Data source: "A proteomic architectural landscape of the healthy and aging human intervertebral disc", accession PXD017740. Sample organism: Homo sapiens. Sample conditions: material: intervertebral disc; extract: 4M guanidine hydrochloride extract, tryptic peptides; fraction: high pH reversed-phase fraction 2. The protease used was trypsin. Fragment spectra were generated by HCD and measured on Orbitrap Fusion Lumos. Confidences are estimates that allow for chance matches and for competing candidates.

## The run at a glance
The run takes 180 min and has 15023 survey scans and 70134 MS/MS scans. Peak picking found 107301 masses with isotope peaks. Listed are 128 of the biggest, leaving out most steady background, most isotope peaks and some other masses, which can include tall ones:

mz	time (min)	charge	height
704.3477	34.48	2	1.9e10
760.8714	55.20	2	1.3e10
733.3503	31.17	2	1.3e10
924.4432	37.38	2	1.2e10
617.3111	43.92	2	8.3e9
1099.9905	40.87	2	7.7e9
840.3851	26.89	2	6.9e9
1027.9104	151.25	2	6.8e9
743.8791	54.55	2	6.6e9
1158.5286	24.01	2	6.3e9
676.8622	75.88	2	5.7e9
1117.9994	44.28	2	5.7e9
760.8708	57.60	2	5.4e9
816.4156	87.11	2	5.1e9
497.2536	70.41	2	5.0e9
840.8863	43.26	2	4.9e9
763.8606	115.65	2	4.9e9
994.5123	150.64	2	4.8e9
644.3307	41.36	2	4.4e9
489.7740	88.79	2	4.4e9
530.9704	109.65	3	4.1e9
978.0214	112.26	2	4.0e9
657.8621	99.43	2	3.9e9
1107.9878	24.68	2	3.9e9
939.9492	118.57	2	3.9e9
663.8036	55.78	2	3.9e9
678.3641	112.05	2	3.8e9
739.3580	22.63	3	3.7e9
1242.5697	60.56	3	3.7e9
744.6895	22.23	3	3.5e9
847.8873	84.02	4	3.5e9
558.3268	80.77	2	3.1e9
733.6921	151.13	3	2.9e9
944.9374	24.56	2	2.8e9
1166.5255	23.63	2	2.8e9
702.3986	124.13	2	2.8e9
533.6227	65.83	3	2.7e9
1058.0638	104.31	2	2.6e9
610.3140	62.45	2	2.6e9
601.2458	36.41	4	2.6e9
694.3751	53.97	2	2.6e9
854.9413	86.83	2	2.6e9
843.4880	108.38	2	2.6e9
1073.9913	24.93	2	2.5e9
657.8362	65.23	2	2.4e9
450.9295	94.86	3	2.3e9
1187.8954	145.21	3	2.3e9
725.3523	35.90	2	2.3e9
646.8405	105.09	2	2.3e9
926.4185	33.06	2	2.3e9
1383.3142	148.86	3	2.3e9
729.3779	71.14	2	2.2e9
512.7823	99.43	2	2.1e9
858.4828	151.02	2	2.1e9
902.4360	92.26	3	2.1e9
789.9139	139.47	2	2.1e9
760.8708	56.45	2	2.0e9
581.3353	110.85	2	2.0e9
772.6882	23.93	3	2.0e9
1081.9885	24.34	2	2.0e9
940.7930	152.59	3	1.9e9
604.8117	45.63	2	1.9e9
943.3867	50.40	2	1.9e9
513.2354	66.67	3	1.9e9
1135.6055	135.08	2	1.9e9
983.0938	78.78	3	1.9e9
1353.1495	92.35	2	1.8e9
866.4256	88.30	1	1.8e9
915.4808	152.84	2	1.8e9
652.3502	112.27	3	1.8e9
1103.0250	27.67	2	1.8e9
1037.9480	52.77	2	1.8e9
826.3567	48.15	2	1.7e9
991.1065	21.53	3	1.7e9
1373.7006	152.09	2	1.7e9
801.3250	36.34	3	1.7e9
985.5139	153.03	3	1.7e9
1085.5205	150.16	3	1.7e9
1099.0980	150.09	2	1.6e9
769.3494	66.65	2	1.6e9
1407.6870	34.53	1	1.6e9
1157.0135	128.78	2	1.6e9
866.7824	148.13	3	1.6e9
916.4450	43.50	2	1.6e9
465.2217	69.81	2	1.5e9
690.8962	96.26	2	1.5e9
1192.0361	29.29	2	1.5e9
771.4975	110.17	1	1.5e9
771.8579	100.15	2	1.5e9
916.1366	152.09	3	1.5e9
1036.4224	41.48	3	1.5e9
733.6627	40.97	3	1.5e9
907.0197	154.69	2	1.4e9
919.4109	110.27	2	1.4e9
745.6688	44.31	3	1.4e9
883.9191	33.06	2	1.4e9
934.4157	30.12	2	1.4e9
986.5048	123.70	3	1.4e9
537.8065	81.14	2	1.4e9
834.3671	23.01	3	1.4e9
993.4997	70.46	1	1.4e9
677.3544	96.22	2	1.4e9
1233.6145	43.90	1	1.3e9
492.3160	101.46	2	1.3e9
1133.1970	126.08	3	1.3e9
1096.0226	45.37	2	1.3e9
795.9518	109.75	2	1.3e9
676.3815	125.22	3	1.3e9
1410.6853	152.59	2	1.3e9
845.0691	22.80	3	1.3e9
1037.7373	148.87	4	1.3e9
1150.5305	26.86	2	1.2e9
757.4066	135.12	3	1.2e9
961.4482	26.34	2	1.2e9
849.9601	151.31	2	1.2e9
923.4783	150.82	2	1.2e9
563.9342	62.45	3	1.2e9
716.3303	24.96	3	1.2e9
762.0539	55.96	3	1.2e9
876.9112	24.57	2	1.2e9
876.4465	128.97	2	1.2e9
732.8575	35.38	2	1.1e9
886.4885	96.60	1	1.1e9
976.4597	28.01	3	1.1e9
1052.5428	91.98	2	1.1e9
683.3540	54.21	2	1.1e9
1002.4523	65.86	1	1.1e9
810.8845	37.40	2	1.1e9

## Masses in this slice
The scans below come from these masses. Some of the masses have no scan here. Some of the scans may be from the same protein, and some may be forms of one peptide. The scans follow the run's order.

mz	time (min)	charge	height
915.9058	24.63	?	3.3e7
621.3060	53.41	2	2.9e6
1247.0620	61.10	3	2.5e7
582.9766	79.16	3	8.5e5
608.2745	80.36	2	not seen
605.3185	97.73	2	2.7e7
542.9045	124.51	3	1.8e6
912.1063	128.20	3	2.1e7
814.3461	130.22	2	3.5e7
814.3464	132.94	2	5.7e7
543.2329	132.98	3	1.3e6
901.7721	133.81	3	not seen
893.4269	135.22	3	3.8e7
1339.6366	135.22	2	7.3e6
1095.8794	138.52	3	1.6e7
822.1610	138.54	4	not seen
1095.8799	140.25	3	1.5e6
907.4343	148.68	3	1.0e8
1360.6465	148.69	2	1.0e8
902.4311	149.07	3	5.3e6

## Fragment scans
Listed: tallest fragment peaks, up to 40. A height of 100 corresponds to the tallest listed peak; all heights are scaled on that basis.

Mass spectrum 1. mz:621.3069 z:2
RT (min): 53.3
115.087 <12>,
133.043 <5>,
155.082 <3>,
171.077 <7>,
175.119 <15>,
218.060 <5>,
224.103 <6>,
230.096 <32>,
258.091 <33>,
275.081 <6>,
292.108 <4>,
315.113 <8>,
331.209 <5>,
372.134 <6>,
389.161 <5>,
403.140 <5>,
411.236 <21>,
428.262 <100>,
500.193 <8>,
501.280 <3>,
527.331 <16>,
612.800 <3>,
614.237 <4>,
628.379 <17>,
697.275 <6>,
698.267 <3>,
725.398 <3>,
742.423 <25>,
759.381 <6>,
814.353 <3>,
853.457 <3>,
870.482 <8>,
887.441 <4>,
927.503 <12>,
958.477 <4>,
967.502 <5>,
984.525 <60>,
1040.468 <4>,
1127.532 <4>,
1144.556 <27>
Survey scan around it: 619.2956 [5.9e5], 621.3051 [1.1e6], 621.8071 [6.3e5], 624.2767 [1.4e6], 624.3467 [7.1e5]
Peptide call: PC[Carbamidomethyl]GGQNTVPGVR
Confidence in the match: 99%
From: Hyaluronan and proteoglycan link protein 1 (HAPLN1, P10915)
Peak identities: 133.043 [imm. C(cam)] | 155.082 [internal-PG] | 175.119 [y1] | 218.060 [internal-C[Carbamidomethyl]G] | 230.096 [a2] | 258.091 [b2] | 275.081 [internal-C[Carbamidomethyl]GG] | 315.113 [b3] | 331.209 [y3] | 372.134 [b4] | 403.140 [internal-C[Carbamidomethyl]GGQ] | 411.236 [y4-NH3] | 428.262 [y4] | 500.193 [b5] | 527.331 [y5] | 612.800 [precursor-NH3(2+)] | 614.237 [b6] | 628.379 [y6] | 697.275 [b7-H2O] | 725.398 [y7-NH3] | 742.423 [y7] | 814.353 [b8] | 853.457 [y8-NH3] | 870.482 [y8] | 927.503 [y9] | 967.502 [y10-NH3] | 984.525 [y10] | 1127.532 [y11-NH3] | 1144.556 [y11]

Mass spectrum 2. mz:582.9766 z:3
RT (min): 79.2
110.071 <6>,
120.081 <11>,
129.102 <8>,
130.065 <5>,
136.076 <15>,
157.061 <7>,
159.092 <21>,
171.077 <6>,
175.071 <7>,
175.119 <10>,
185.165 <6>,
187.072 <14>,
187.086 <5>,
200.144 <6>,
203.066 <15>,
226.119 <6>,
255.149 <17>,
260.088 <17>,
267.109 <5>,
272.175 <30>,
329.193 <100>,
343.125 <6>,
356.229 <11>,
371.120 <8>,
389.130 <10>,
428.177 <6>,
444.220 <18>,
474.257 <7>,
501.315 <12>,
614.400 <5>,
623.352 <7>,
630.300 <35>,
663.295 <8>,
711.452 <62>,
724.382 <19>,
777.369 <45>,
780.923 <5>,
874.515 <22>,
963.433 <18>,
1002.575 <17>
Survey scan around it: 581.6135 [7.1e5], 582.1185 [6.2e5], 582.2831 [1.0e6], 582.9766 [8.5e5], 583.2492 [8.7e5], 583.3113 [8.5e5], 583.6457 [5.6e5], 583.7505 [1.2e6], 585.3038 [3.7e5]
Peptide call: WLSDGSVQYPITKPR
Confidence in the match: 99%
From: Hyaluronan and proteoglycan link protein 1 (HAPLN1, P10915)
Peak identities: 136.076 [imm. Y] | 159.092 [imm. W] | 175.119 [y1] | 260.088 [internal-SDG] | 272.175 [y2] | 356.229 [y6(2+)] | 501.315 [y4] | 614.400 [y5] | 623.352 [y11(2+)] | 711.452 [y6] | 724.382 [y13(2+)] | 780.923 [y14(2+)] | 874.515 [y7] | 1002.575 [y8]

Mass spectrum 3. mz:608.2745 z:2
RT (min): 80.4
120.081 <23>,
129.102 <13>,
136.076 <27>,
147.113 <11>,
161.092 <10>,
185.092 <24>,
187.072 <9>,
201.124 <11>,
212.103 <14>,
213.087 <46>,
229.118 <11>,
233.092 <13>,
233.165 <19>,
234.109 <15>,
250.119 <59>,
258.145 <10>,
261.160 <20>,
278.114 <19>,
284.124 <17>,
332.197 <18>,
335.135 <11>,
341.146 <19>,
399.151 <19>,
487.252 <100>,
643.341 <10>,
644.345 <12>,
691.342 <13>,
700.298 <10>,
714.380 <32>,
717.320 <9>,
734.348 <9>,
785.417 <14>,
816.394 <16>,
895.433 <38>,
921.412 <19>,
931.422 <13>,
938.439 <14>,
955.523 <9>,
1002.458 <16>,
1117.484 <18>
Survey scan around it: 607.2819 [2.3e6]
Peptide call: NYGFWDK[Carbamyl]DK
Confidence in the match: 65%
From: Hyaluronan and proteoglycan link protein 1 (HAPLN1, P10915), if the peptide is right
Peak identities: 120.081 [imm. F] | 129.102 [y1-H2O] | 136.076 [imm. Y] | 147.113 [y1] | 250.119 [a2] | 278.114 [b2] | 335.135 [b3] | 717.320 [y5-NH3] | 734.348 [y5] | 921.412 [y7-NH3] | 938.439 [y7]

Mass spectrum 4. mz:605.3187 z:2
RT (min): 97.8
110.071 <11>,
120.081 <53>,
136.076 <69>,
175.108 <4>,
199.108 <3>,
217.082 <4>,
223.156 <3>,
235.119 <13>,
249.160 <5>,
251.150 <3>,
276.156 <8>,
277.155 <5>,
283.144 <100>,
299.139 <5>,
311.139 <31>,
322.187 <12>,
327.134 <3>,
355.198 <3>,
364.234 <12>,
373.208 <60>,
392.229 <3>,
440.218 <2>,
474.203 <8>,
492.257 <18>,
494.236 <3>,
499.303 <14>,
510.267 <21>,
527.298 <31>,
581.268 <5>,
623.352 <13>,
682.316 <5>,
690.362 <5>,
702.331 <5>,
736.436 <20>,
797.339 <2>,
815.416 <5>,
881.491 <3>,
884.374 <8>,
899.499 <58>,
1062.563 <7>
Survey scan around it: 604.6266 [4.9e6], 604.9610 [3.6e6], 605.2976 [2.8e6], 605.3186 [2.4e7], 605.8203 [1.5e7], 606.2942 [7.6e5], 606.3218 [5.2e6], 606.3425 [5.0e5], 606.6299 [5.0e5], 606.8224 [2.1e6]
Peptide call: FYYLIHPTK[Formyl]
Confidence in the match: 75%
Other candidates: FYYLIHPT[Formyl]K, 10%
From: Hyaluronan and proteoglycan link protein 1 (HAPLN1, P10915)
Peak identities (best match): 110.071 [imm. H] | 120.081 [imm. F] | 136.076 [imm. Y] | 175.108 [y1] | 199.108 [internal-PT] | 223.156 [internal-IH-CO] | 235.119 [internal-HP] | 249.160 [internal-YL-CO] | 251.150 [internal-IH] | 276.156 [y2] | 277.155 [internal-YL] | 283.144 [a2] | 299.139 [internal-YY-CO] | 311.139 [b2] | 327.134 [internal-YY] | 355.198 [y3-H2O] | 364.234 [internal-LIH] | 373.208 [y3] | 440.218 [internal-YYL] | 474.203 [b3] | 492.257 [y4-H2O] | 510.267 [y4] | 527.298 [internal-YLIH] | 623.352 [y5] | 736.436 [y6] | 881.491 [y7-H2O] | 899.499 [y7] | 1062.563 [y8]

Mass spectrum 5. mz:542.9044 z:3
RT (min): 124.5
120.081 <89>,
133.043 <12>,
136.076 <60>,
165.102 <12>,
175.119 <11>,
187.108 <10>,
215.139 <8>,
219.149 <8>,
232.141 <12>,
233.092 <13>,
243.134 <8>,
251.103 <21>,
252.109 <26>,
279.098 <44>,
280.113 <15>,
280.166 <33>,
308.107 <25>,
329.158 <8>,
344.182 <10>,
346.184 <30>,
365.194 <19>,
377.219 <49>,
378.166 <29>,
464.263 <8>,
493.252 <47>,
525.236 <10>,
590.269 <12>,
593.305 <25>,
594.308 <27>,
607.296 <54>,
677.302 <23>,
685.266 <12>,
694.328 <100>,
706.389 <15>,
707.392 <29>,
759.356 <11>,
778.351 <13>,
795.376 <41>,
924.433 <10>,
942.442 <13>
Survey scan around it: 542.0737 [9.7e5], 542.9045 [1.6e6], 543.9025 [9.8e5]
Peptide call: YDVFC[Carbamidomethyl]FTSNFNGR
Confidence in the match: 99%
From: Hyaluronan and proteoglycan link protein 1 (HAPLN1, P10915)
Peak identities: 120.081 [imm. F] | 133.043 [imm. C(cam)] | 136.076 [imm. Y] | 175.119 [y1] | 232.141 [y2] | 251.103 [a2] | 279.098 [b2] | 280.113 [internal-FC[Carbamidomethyl]-CO] | 308.107 [internal-FC[Carbamidomethyl]] | 329.158 [y3-NH3] | 346.184 [y3] | 378.166 [b3] | 493.252 [y4] | 525.236 [b4] | 590.269 [y5-NH3] | 607.296 [y5] | 677.302 [y6-NH3] | 685.266 [b5] | 694.328 [y6] | 778.351 [y7-NH3] | 795.376 [y7] | 924.433 [y8-H2O] | 942.442 [y8]

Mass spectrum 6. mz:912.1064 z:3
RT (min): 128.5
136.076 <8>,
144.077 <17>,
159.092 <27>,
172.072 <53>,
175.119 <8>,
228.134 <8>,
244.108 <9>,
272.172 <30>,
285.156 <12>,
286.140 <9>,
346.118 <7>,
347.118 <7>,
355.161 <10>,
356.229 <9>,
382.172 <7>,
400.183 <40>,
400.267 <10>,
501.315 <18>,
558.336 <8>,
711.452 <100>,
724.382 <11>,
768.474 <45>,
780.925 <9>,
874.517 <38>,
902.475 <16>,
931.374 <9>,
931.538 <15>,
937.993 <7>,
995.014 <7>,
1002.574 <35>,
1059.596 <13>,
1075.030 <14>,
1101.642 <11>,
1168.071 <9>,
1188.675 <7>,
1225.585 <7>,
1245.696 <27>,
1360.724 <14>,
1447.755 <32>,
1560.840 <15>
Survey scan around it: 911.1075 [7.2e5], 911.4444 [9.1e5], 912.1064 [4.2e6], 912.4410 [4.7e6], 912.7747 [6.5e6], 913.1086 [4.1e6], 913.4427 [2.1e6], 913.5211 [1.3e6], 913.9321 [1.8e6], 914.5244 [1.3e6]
Against scan 2, the neutral mass is about 987.39 Da heavier. Recurring here: scan 2's y2, y4, y6, y6(2+), y7, y8, y13(2+) and y14(2+).
Peptide call: [Carbamidomethyl]-GGLDWC[Carbamidomethyl]NAGWLSDGSVQYPITKPR
Confidence in the match: 75%
From: Hyaluronan and proteoglycan link protein 1 (HAPLN1, P10915), if the peptide is right
Peak identities: 136.076 [imm. Y] | 144.077 [a2] | 159.092 [imm. W] | 172.072 [b2] | 175.119 [y1] | 228.134 [internal-VQ] | 244.108 [internal-GW] | 272.172 [y2] | 285.156 [b3] | 286.140 [internal-GLD] | 346.118 [internal-C[Carbamidomethyl]NA] | 347.118 [internal-WC[Carbamidomethyl]] | 356.229 [y6(2+)] | 382.172 [b4-H2O] | 400.183 [b4] | 400.267 [y3] | 501.315 [y4] | 711.452 [y6] | 724.382 [y13(2+)] | 780.925 [y14(2+)] | 874.517 [y7] | 902.475 [y16(2+)] | 931.374 [b8] | 937.993 [y17(2+)] | 995.014 [y18(2+)] | 1002.574 [y8] | 1075.030 [y19(2+)] | 1101.642 [y9] | 1168.071 [y20(2+)] | 1188.675 [y10] | 1225.585 [y21(2+)] | 1245.696 [y11] | 1360.724 [y12] | 1447.755 [y13] | 1560.840 [y14]

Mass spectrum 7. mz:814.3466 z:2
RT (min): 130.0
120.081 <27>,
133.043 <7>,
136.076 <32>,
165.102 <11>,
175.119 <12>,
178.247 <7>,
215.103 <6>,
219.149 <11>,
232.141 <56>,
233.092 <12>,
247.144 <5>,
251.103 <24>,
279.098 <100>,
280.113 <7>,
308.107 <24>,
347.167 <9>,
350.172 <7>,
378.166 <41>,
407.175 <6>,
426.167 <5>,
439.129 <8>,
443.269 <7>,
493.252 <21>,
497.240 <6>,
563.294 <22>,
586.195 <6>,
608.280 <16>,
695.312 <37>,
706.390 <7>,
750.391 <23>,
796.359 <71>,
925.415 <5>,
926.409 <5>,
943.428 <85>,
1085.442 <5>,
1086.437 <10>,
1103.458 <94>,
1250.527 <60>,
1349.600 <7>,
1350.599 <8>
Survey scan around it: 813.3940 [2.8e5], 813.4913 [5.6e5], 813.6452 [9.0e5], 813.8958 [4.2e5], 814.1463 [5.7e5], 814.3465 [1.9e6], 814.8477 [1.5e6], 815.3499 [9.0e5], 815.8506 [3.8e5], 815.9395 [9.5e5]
Against scan 5, this peptide measures about 0.99 Da heavier. Recurring here: that scan's b2, b3, y1 and y2. Moved by the same mass: that scan's y3 to 347.167, y5 to 608.280, y6 to 695.312, y7 to 796.359, y8 to 943.428.
Peptide call: YDVFC[Carbamidomethyl]FTSNFN[Deamidated]GR
Confidence in the match: 85%
Other candidates: YDVFC[Carbamidomethyl]FTSN[Deamidated]FNGR, 10%
From: Hyaluronan and proteoglycan link protein 1 (HAPLN1, P10915)
Peak identities (best match): 120.081 [imm. F] | 133.043 [imm. C(cam)] | 136.076 [imm. Y] | 175.119 [y1] | 215.103 [internal-DV] | 219.149 [internal-VF-CO] | 232.141 [y2] | 247.144 [internal-VF] | 251.103 [a2] | 279.098 [b2] | 280.113 [internal-FC[Carbamidomethyl]-CO] | 308.107 [internal-FC[Carbamidomethyl]] | 347.167 [y3] | 350.172 [a3] | 378.166 [b3] | 407.175 [internal-VFC[Carbamidomethyl]] | 608.280 [y5] | 695.312 [y6] | 796.359 [y7] | 925.415 [y8-H2O] | 926.409 [y8-NH3] | 943.428 [y8] | 1085.442 [y9-H2O] | 1086.437 [y9-NH3] | 1103.458 [y9] | 1250.527 [y10] | 1349.600 [y11] | 1350.599 [y11 13C]

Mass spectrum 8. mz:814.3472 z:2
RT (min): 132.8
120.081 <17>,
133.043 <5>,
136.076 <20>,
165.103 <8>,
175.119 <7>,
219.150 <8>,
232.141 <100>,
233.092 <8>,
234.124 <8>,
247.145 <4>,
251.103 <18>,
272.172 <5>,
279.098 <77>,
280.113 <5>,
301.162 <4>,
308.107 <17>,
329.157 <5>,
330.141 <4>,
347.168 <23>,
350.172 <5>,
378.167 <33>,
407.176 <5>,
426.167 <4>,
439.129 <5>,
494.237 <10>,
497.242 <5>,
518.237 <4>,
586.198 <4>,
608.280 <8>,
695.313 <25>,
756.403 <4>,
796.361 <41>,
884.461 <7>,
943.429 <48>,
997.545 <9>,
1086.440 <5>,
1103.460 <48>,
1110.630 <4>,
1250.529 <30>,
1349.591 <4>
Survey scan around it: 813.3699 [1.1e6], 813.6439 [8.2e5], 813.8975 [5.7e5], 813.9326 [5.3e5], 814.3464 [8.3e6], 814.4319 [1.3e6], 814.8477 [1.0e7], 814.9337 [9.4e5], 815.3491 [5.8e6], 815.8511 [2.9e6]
The same precursor as scan 7, but 3 min later. Shared peaks include that scan's y3, y5, y6, y7, y8, y9, y10 and y11.
Peptide call: YDVFC[Carbamidomethyl]FTSNFN[Deamidated]GR
Confidence in the match: 99%
From: Hyaluronan and proteoglycan link protein 1 (HAPLN1, P10915)
Peak identities: 120.081 [imm. F] | 133.043 [imm. C(cam)] | 136.076 [imm. Y] | 175.119 [y1] | 219.150 [internal-VF-CO] | 232.141 [y2] | 247.145 [internal-VF] | 251.103 [a2] | 279.098 [b2] | 280.113 [internal-FC[Carbamidomethyl]-CO] | 308.107 [internal-FC[Carbamidomethyl]] | 329.157 [y3-H2O] | 330.141 [y3-NH3] | 347.168 [y3] | 350.172 [a3] | 378.167 [b3] | 407.176 [internal-VFC[Carbamidomethyl]] | 494.237 [y4] | 608.280 [y5] | 695.313 [y6] | 796.361 [y7] | 943.429 [y8] | 1086.440 [y9-NH3] | 1103.460 [y9] | 1250.529 [y10] | 1349.591 [y11]

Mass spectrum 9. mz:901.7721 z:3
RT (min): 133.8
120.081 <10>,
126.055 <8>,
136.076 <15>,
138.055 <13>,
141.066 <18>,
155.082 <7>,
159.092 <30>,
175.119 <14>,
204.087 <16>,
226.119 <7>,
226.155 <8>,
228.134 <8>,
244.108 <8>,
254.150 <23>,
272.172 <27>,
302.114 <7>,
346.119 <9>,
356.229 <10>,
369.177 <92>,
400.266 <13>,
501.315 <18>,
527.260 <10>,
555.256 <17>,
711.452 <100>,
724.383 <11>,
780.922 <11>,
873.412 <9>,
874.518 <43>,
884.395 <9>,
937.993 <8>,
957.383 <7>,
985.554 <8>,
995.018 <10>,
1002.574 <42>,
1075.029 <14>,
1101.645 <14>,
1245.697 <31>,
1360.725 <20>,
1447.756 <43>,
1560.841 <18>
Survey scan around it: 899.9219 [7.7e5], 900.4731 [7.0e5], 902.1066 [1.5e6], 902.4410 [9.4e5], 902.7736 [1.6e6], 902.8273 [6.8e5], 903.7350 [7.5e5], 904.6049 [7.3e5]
Compared with scan 2, this peptide measures about 956.39 Da heavier. Recurring here: that scan's y2, y4, y6, y6(2+), y7, y8, y13(2+) and y14(2+).
Peptide call: [Delta:H(2)C(2)]-GGLDWC[Carbamidomethyl]NAGWLSDGSVQYPITKPR
Confidence in the match: 90%
From: Hyaluronan and proteoglycan link protein 1 (HAPLN1, P10915)
Peak identities: 136.076 [imm. Y] | 141.066 [b2] | 159.092 [imm. W] | 175.119 [y1] | 226.155 [a3] | 228.134 [internal-VQ] | 244.108 [internal-GW] | 254.150 [b3] | 272.172 [y2] | 302.114 [internal-DW] | 346.119 [internal-C[Carbamidomethyl]NA] | 356.229 [y6(2+)] | 369.177 [b4] | 400.266 [y3] | 501.315 [y4] | 527.260 [a5] | 555.256 [b5] | 711.452 [y6] | 724.383 [y13(2+)] | 780.922 [y14(2+)] | 874.518 [y7] | 937.993 [y17(2+)] | 957.383 [b9] | 985.554 [y8-NH3] | 995.018 [y18(2+)] | 1002.574 [y8] | 1075.029 [y19(2+)] | 1101.645 [y9] | 1245.697 [y11] | 1360.725 [y12] | 1447.756 [y13] | 1560.841 [y14]

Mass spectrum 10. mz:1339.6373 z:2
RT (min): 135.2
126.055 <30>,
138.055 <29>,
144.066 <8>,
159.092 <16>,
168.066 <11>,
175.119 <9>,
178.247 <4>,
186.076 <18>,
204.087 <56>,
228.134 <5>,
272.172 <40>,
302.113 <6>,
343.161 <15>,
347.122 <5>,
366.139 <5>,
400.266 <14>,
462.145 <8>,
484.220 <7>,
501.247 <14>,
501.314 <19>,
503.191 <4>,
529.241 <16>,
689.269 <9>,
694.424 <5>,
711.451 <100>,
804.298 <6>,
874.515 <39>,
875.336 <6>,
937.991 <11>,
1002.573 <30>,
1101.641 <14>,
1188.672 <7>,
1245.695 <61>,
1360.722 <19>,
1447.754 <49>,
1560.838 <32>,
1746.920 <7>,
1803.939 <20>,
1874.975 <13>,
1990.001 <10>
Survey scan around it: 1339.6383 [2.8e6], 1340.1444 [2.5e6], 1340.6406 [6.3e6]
Relative to scan 9, the neutral mass is about 25.03 Da lighter. Shared peaks include that scan's y7, y8, y9, y11, y12, y13, y14 and y17(2+).
Peptide call: GGLDWC[Carbamidomethyl]N[Deamidated]AGWLSDGSVQYPITKPR
Confidence in the match: 99%
From: Hyaluronan and proteoglycan link protein 1 (HAPLN1, P10915)
Peak identities: 159.092 [imm. W] | 175.119 [y1] | 228.134 [b3] | 272.172 [y2] | 302.113 [internal-DW] | 343.161 [b4] | 347.122 [internal-SDGS] | 400.266 [y3] | 462.145 [internal-DWC[Carbamidomethyl]] | 501.247 [a5] | 501.314 [y4] | 529.241 [b5] | 689.269 [b6] | 694.424 [y6-NH3] | 711.451 [y6] | 804.298 [b7] | 874.515 [y7] | 875.336 [b8] | 937.991 [y17(2+)] | 1002.573 [y8] | 1101.641 [y9] | 1188.672 [y10] | 1245.695 [y11] | 1360.722 [y12] | 1447.754 [y13] | 1560.838 [y14] | 1746.920 [y15] | 1803.939 [y16] | 1874.975 [y17] | 1990.001 [y18]

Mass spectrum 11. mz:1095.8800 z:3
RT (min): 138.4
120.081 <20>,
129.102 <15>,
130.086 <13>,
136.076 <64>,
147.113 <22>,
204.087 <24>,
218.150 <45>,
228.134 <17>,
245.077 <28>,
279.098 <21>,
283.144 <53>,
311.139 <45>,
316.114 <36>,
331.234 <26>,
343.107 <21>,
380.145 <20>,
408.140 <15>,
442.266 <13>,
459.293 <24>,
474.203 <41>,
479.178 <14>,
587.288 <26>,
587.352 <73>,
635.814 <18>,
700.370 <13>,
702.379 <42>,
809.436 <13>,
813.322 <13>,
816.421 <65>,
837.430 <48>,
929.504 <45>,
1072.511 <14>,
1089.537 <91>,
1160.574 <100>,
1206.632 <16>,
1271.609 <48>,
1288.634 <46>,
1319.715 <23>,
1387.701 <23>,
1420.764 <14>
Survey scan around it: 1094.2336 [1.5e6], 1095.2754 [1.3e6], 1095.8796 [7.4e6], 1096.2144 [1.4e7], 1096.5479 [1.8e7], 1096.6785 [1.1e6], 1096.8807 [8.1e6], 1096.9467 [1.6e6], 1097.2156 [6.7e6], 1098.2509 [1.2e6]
Peptide call: FYYLIHPTK[Carbamyl]LTYDEAVQAC[Carbamidomethyl]LNDGAQIAK
Confidence in the match: 90%
From: Hyaluronan and proteoglycan link protein 1 (HAPLN1, P10915)
Peak identities: 120.081 [imm. F] | 129.102 [y1-H2O] | 130.086 [y1-NH3] | 136.076 [imm. Y] | 147.113 [y1] | 218.150 [y2] | 228.134 [internal-VQ] | 245.077 [internal-DE] | 279.098 [internal-YD] | 283.144 [a2] | 311.139 [b2] | 316.114 [internal-DEA] | 331.234 [y3] | 380.145 [internal-TYD] | 408.140 [internal-YDE] | 442.266 [y4-NH3] | 459.293 [y4] | 474.203 [b3] | 479.178 [internal-YDEA] | 587.288 [b4] | 587.352 [y6] | 635.814 [y12-H2O(2+)] | 700.370 [b5] | 702.379 [y7] | 809.436 [a6] | 816.421 [y8] | 837.430 [b6] | 929.504 [y9] | 1072.511 [y10-NH3] | 1089.537 [y10] | 1160.574 [y11] | 1206.632 [b9] | 1271.609 [y12-NH3] | 1288.634 [y12] | 1319.715 [b10] | 1387.701 [y13] | 1420.764 [b11]

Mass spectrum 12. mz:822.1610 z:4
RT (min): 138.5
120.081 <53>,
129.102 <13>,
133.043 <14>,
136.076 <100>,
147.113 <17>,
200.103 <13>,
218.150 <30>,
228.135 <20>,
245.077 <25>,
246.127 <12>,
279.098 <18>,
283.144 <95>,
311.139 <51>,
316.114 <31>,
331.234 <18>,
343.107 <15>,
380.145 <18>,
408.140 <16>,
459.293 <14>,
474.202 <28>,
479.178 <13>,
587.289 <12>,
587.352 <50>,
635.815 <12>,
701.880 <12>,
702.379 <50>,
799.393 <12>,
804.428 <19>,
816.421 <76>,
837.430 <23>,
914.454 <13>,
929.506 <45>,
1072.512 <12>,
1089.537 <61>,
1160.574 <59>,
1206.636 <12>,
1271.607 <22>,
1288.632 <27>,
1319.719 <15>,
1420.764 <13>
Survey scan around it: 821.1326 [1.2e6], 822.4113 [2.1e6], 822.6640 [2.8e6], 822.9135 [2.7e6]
Same neutral mass as scan 11, in a different charge state and at about the same time. Shared peaks include scan 11's y4, y6, y7, y8, y9, y10, y11 and y12.
Peptide call: FYYLIHPTK[Carbamyl]LTYDEAVQAC[Carbamidomethyl]LNDGAQIAK
Confidence in the match: 90%
From: Hyaluronan and proteoglycan link protein 1 (HAPLN1, P10915)
Peak identities: 120.081 [imm. F] | 129.102 [y1-H2O] | 133.043 [imm. C(cam)] | 136.076 [imm. Y] | 147.113 [y1] | 200.103 [internal-QA] | 218.150 [y2] | 228.135 [internal-VQ] | 245.077 [internal-DE] | 279.098 [internal-YD] | 283.144 [a2] | 311.139 [b2] | 316.114 [internal-DEA] | 331.234 [y3] | 380.145 [internal-TYD] | 408.140 [internal-YDE] | 459.293 [y4] | 474.202 [b3] | 479.178 [internal-YDEA] | 587.289 [b4] | 587.352 [y6] | 635.815 [y12-H2O(2+)] | 701.880 [b11-H2O(2+)] | 702.379 [y7] | 799.393 [y8-NH3] | 816.421 [y8] | 837.430 [b6] | 914.454 [b14(2+)] | 929.506 [y9] | 1072.512 [y10-NH3] | 1089.537 [y10] | 1160.574 [y11] | 1206.636 [b9] | 1271.607 [y12-NH3] | 1288.632 [y12] | 1319.719 [b10] | 1420.764 [b11]

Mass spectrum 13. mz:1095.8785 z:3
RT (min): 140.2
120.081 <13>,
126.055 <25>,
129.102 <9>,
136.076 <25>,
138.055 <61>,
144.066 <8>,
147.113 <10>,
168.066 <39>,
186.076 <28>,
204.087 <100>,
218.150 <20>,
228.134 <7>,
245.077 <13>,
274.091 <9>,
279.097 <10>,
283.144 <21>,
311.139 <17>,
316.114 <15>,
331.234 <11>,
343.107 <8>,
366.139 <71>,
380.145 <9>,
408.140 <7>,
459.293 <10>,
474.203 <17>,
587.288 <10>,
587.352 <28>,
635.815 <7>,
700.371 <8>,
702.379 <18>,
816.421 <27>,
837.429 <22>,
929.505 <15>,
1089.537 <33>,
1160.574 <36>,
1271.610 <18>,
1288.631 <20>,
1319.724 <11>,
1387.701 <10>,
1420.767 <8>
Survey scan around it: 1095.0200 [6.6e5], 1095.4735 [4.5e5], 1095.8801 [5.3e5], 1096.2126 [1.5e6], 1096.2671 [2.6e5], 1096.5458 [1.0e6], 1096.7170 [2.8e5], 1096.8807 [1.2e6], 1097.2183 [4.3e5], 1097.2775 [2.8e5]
The same neutral mass as scan 12, in a different charge state, but 2 min later. The peaks in common include that scan's y4, y6, y7, y8, y9, y10, y11 and y12.
Peptide call: FYYLIHPTK[Carbamyl]LTYDEAVQAC[Carbamidomethyl]LNDGAQIAK
Confidence in the match: 90%
From: Hyaluronan and proteoglycan link protein 1 (HAPLN1, P10915)
Peak identities: 120.081 [imm. F] | 129.102 [y1-H2O] | 136.076 [imm. Y] | 147.113 [y1] | 218.150 [y2] | 228.134 [internal-VQ] | 245.077 [internal-DE] | 279.097 [internal-YD] | 283.144 [a2] | 311.139 [b2] | 316.114 [internal-DEA] | 331.234 [y3] | 380.145 [internal-TYD] | 408.140 [internal-YDE] | 459.293 [y4] | 474.203 [b3] | 587.288 [b4] | 587.352 [y6] | 635.815 [y12-H2O(2+)] | 700.371 [b5] | 702.379 [y7] | 816.421 [y8] | 837.429 [b6] | 929.505 [y9] | 1089.537 [y10] | 1160.574 [y11] | 1271.610 [y12-NH3] | 1288.631 [y12] | 1319.724 [b10] | 1387.701 [y13] | 1420.767 [b11]

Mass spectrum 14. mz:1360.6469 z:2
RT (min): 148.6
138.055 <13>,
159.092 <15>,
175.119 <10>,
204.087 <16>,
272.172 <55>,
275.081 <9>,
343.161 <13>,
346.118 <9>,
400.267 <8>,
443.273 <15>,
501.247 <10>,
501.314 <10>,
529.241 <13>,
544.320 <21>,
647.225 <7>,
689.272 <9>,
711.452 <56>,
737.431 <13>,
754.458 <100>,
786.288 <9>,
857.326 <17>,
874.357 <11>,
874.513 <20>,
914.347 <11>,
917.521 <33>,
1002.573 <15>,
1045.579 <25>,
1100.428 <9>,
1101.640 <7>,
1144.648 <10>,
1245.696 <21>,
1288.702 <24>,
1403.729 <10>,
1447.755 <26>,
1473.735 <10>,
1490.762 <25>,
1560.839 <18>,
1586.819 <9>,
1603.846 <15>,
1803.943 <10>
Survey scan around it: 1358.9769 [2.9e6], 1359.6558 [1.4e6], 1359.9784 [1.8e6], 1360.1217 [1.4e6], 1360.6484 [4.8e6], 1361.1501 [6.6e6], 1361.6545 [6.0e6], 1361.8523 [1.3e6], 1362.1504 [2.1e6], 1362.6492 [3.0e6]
Compared with scan 10, this peptide measures about 42.02 Da heavier. Shared peaks include scan 10's b4, b5, b6, y1 and y2.
Peptide call: GGLDWC[Carbamidomethyl]NAGWLSDGSVQYPITK[Carbamyl]PR
Confidence in the match: 85%
From: Hyaluronan and proteoglycan link protein 1 (HAPLN1, P10915)
Peak identities: 159.092 [imm. W] | 175.119 [y1] | 272.172 [y2] | 275.081 [internal-C[Carbamidomethyl]N] | 343.161 [b4] | 346.118 [internal-C[Carbamidomethyl]NA] | 443.273 [y3] | 501.247 [a5] | 529.241 [b5] | 544.320 [y4] | 689.272 [b6] | 737.431 [y6-NH3] | 754.458 [y6] | 786.288 [b7-NH3] | 857.326 [b8-NH3] | 874.357 [b8] | 914.347 [b9-NH3] | 917.521 [y7] | 1045.579 [y8] | 1100.428 [b10-NH3] | 1144.648 [y9] | 1288.702 [y11] | 1403.729 [y12] | 1473.735 [y13-NH3] | 1490.762 [y13] | 1586.819 [y14-NH3] | 1603.846 [y14]

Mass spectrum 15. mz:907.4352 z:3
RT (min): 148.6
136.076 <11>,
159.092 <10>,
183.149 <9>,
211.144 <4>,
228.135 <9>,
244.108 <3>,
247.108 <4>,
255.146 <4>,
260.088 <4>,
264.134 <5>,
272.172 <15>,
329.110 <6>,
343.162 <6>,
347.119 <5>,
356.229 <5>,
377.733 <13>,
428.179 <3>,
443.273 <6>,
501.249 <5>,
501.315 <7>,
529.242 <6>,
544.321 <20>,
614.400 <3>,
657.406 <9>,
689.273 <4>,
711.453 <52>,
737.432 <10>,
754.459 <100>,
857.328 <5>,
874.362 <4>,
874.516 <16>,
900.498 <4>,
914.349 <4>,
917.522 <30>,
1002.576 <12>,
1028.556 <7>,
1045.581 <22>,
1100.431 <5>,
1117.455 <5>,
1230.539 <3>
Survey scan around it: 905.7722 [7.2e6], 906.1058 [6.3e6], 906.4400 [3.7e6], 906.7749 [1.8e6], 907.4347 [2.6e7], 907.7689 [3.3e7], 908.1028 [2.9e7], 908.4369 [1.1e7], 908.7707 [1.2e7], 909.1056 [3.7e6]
Same neutral mass as scan 14, at another charge and at about the same time. The peaks in common include scan 14's b5, b6, y2, y3, y4, y6, y7 and y8.
Peptide call: GGLDWC[Carbamidomethyl]NAGWLSDGSVQYPITK[Carbamyl]PR
Confidence in the match: 90%
From: Hyaluronan and proteoglycan link protein 1 (HAPLN1, P10915)
Peak identities: 136.076 [imm. Y] | 159.092 [imm. W] | 183.149 [internal-PI-CO] | 211.144 [internal-PI] | 228.135 [b3] | 244.108 [internal-GW] | 255.146 [y2-NH3] | 260.088 [internal-SDG] | 272.172 [y2] | 343.162 [b4] | 347.119 [internal-WC[Carbamidomethyl]] | 377.733 [y6(2+)] | 443.273 [y3] | 501.249 [a5] | 529.242 [b5] | 544.321 [y4] | 657.406 [y5] | 689.273 [b6] | 737.432 [y6-NH3] | 754.459 [y6] | 857.328 [b8-NH3] | 900.498 [y7-NH3] | 914.349 [b9-NH3] | 917.522 [y7] | 1028.556 [y8-NH3] | 1045.581 [y8] | 1100.431 [b10-NH3] | 1117.455 [b10] | 1230.539 [b11]

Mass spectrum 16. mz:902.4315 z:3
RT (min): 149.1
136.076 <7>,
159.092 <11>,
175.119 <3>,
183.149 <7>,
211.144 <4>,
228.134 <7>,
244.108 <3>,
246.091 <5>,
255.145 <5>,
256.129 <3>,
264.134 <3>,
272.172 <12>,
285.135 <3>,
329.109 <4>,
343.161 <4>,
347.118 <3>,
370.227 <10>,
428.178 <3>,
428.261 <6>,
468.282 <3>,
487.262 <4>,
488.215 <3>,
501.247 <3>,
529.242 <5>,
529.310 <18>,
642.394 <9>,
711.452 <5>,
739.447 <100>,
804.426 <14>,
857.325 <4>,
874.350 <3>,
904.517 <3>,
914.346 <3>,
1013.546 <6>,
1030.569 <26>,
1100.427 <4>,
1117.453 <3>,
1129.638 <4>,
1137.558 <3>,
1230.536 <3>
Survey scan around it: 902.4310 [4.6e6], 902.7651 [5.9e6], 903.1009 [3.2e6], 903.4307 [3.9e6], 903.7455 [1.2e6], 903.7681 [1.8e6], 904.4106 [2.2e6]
Against scan 14, the neutral mass is about 15.01 Da lighter. The peaks in common include that scan's b4, b5, b8, y1 and y2. Shifted by that mass: that scan's y3 to 428.261, y4 to 529.310, y6 to 739.447, y8 to 1030.569, y9 to 1129.638.
Peptide call: GGLDWC[Carbamidomethyl]NAGWLSDGSVQYPITK[Formyl]PR
Confidence in the match: 90%
From: Hyaluronan and proteoglycan link protein 1 (HAPLN1, P10915)
Peak identities: 136.076 [imm. Y] | 159.092 [imm. W] | 175.119 [y1] | 183.149 [internal-PI-CO] | 211.144 [internal-PI] | 228.134 [b3] | 244.108 [internal-GW] | 255.145 [y2-NH3] | 272.172 [y2] | 343.161 [b4] | 347.118 [internal-WC[Carbamidomethyl]] | 370.227 [y6(2+)] | 428.261 [y3] | 468.282 [internal-PITK[Formyl]] | 501.247 [a5] | 529.242 [b5] | 529.310 [y4] | 642.394 [y5] | 739.447 [y6] | 857.325 [b8-NH3] | 874.350 [b8] | 914.346 [b9-NH3] | 1013.546 [y8-NH3] | 1030.569 [y8] | 1100.427 [b10-NH3] | 1117.453 [b10] | 1129.638 [y9] | 1230.536 [b11]

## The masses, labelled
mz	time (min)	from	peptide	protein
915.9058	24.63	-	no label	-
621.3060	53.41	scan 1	PC[Carbamidomethyl]GGQNTVPGVR	HAPLN1
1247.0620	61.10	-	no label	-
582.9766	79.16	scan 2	WLSDGSVQYPITKPR	HAPLN1
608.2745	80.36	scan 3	NYGFWDK[Carbamyl]DK (uncertain)	HAPLN1, if the peptide is right
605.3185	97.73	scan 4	FYYLIHPTK[Formyl] (site uncertain)	HAPLN1
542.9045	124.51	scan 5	YDVFC[Carbamidomethyl]FTSNFNGR	HAPLN1
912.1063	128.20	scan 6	[Carbamidomethyl]-GGLDWC[Carbamidomethyl]NAGWLSDGSVQYPITKPR (uncertain)	HAPLN1, if the peptide is right
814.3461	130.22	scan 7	YDVFC[Carbamidomethyl]FTSNFN[Deamidated]GR (site uncertain)	HAPLN1
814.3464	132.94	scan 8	YDVFC[Carbamidomethyl]FTSNFN[Deamidated]GR	HAPLN1
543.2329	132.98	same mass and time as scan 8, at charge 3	YDVFC[Carbamidomethyl]FTSNFN[Deamidated]GR	HAPLN1
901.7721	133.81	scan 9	[Delta:H(2)C(2)]-GGLDWC[Carbamidomethyl]NAGWLSDGSVQYPITKPR	HAPLN1
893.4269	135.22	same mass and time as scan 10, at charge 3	GGLDWC[Carbamidomethyl]N[Deamidated]AGWLSDGSVQYPITKPR	HAPLN1
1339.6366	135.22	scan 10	GGLDWC[Carbamidomethyl]N[Deamidated]AGWLSDGSVQYPITKPR	HAPLN1
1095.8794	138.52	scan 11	FYYLIHPTK[Carbamyl]LTYDEAVQAC[Carbamidomethyl]LNDGAQIAK	HAPLN1
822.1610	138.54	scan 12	FYYLIHPTK[Carbamyl]LTYDEAVQAC[Carbamidomethyl]LNDGAQIAK	HAPLN1
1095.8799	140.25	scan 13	FYYLIHPTK[Carbamyl]LTYDEAVQAC[Carbamidomethyl]LNDGAQIAK	HAPLN1
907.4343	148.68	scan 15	GGLDWC[Carbamidomethyl]NAGWLSDGSVQYPITK[Carbamyl]PR	HAPLN1
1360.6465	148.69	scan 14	GGLDWC[Carbamidomethyl]NAGWLSDGSVQYPITK[Carbamyl]PR	HAPLN1
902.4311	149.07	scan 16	GGLDWC[Carbamidomethyl]NAGWLSDGSVQYPITK[Formyl]PR	HAPLN1

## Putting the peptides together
- Scans 1, 2, 4, 5, 7, 8, 9, 10, 11, 12, 13, 14, 15 and 16: 6 peptides of Hyaluronan and proteoglycan link protein 1 (HAPLN1, P10915). These scans cover residues 200-223, 225-236 and 248-288 of its 354 residues. Scans 3 and 6 may belong here too.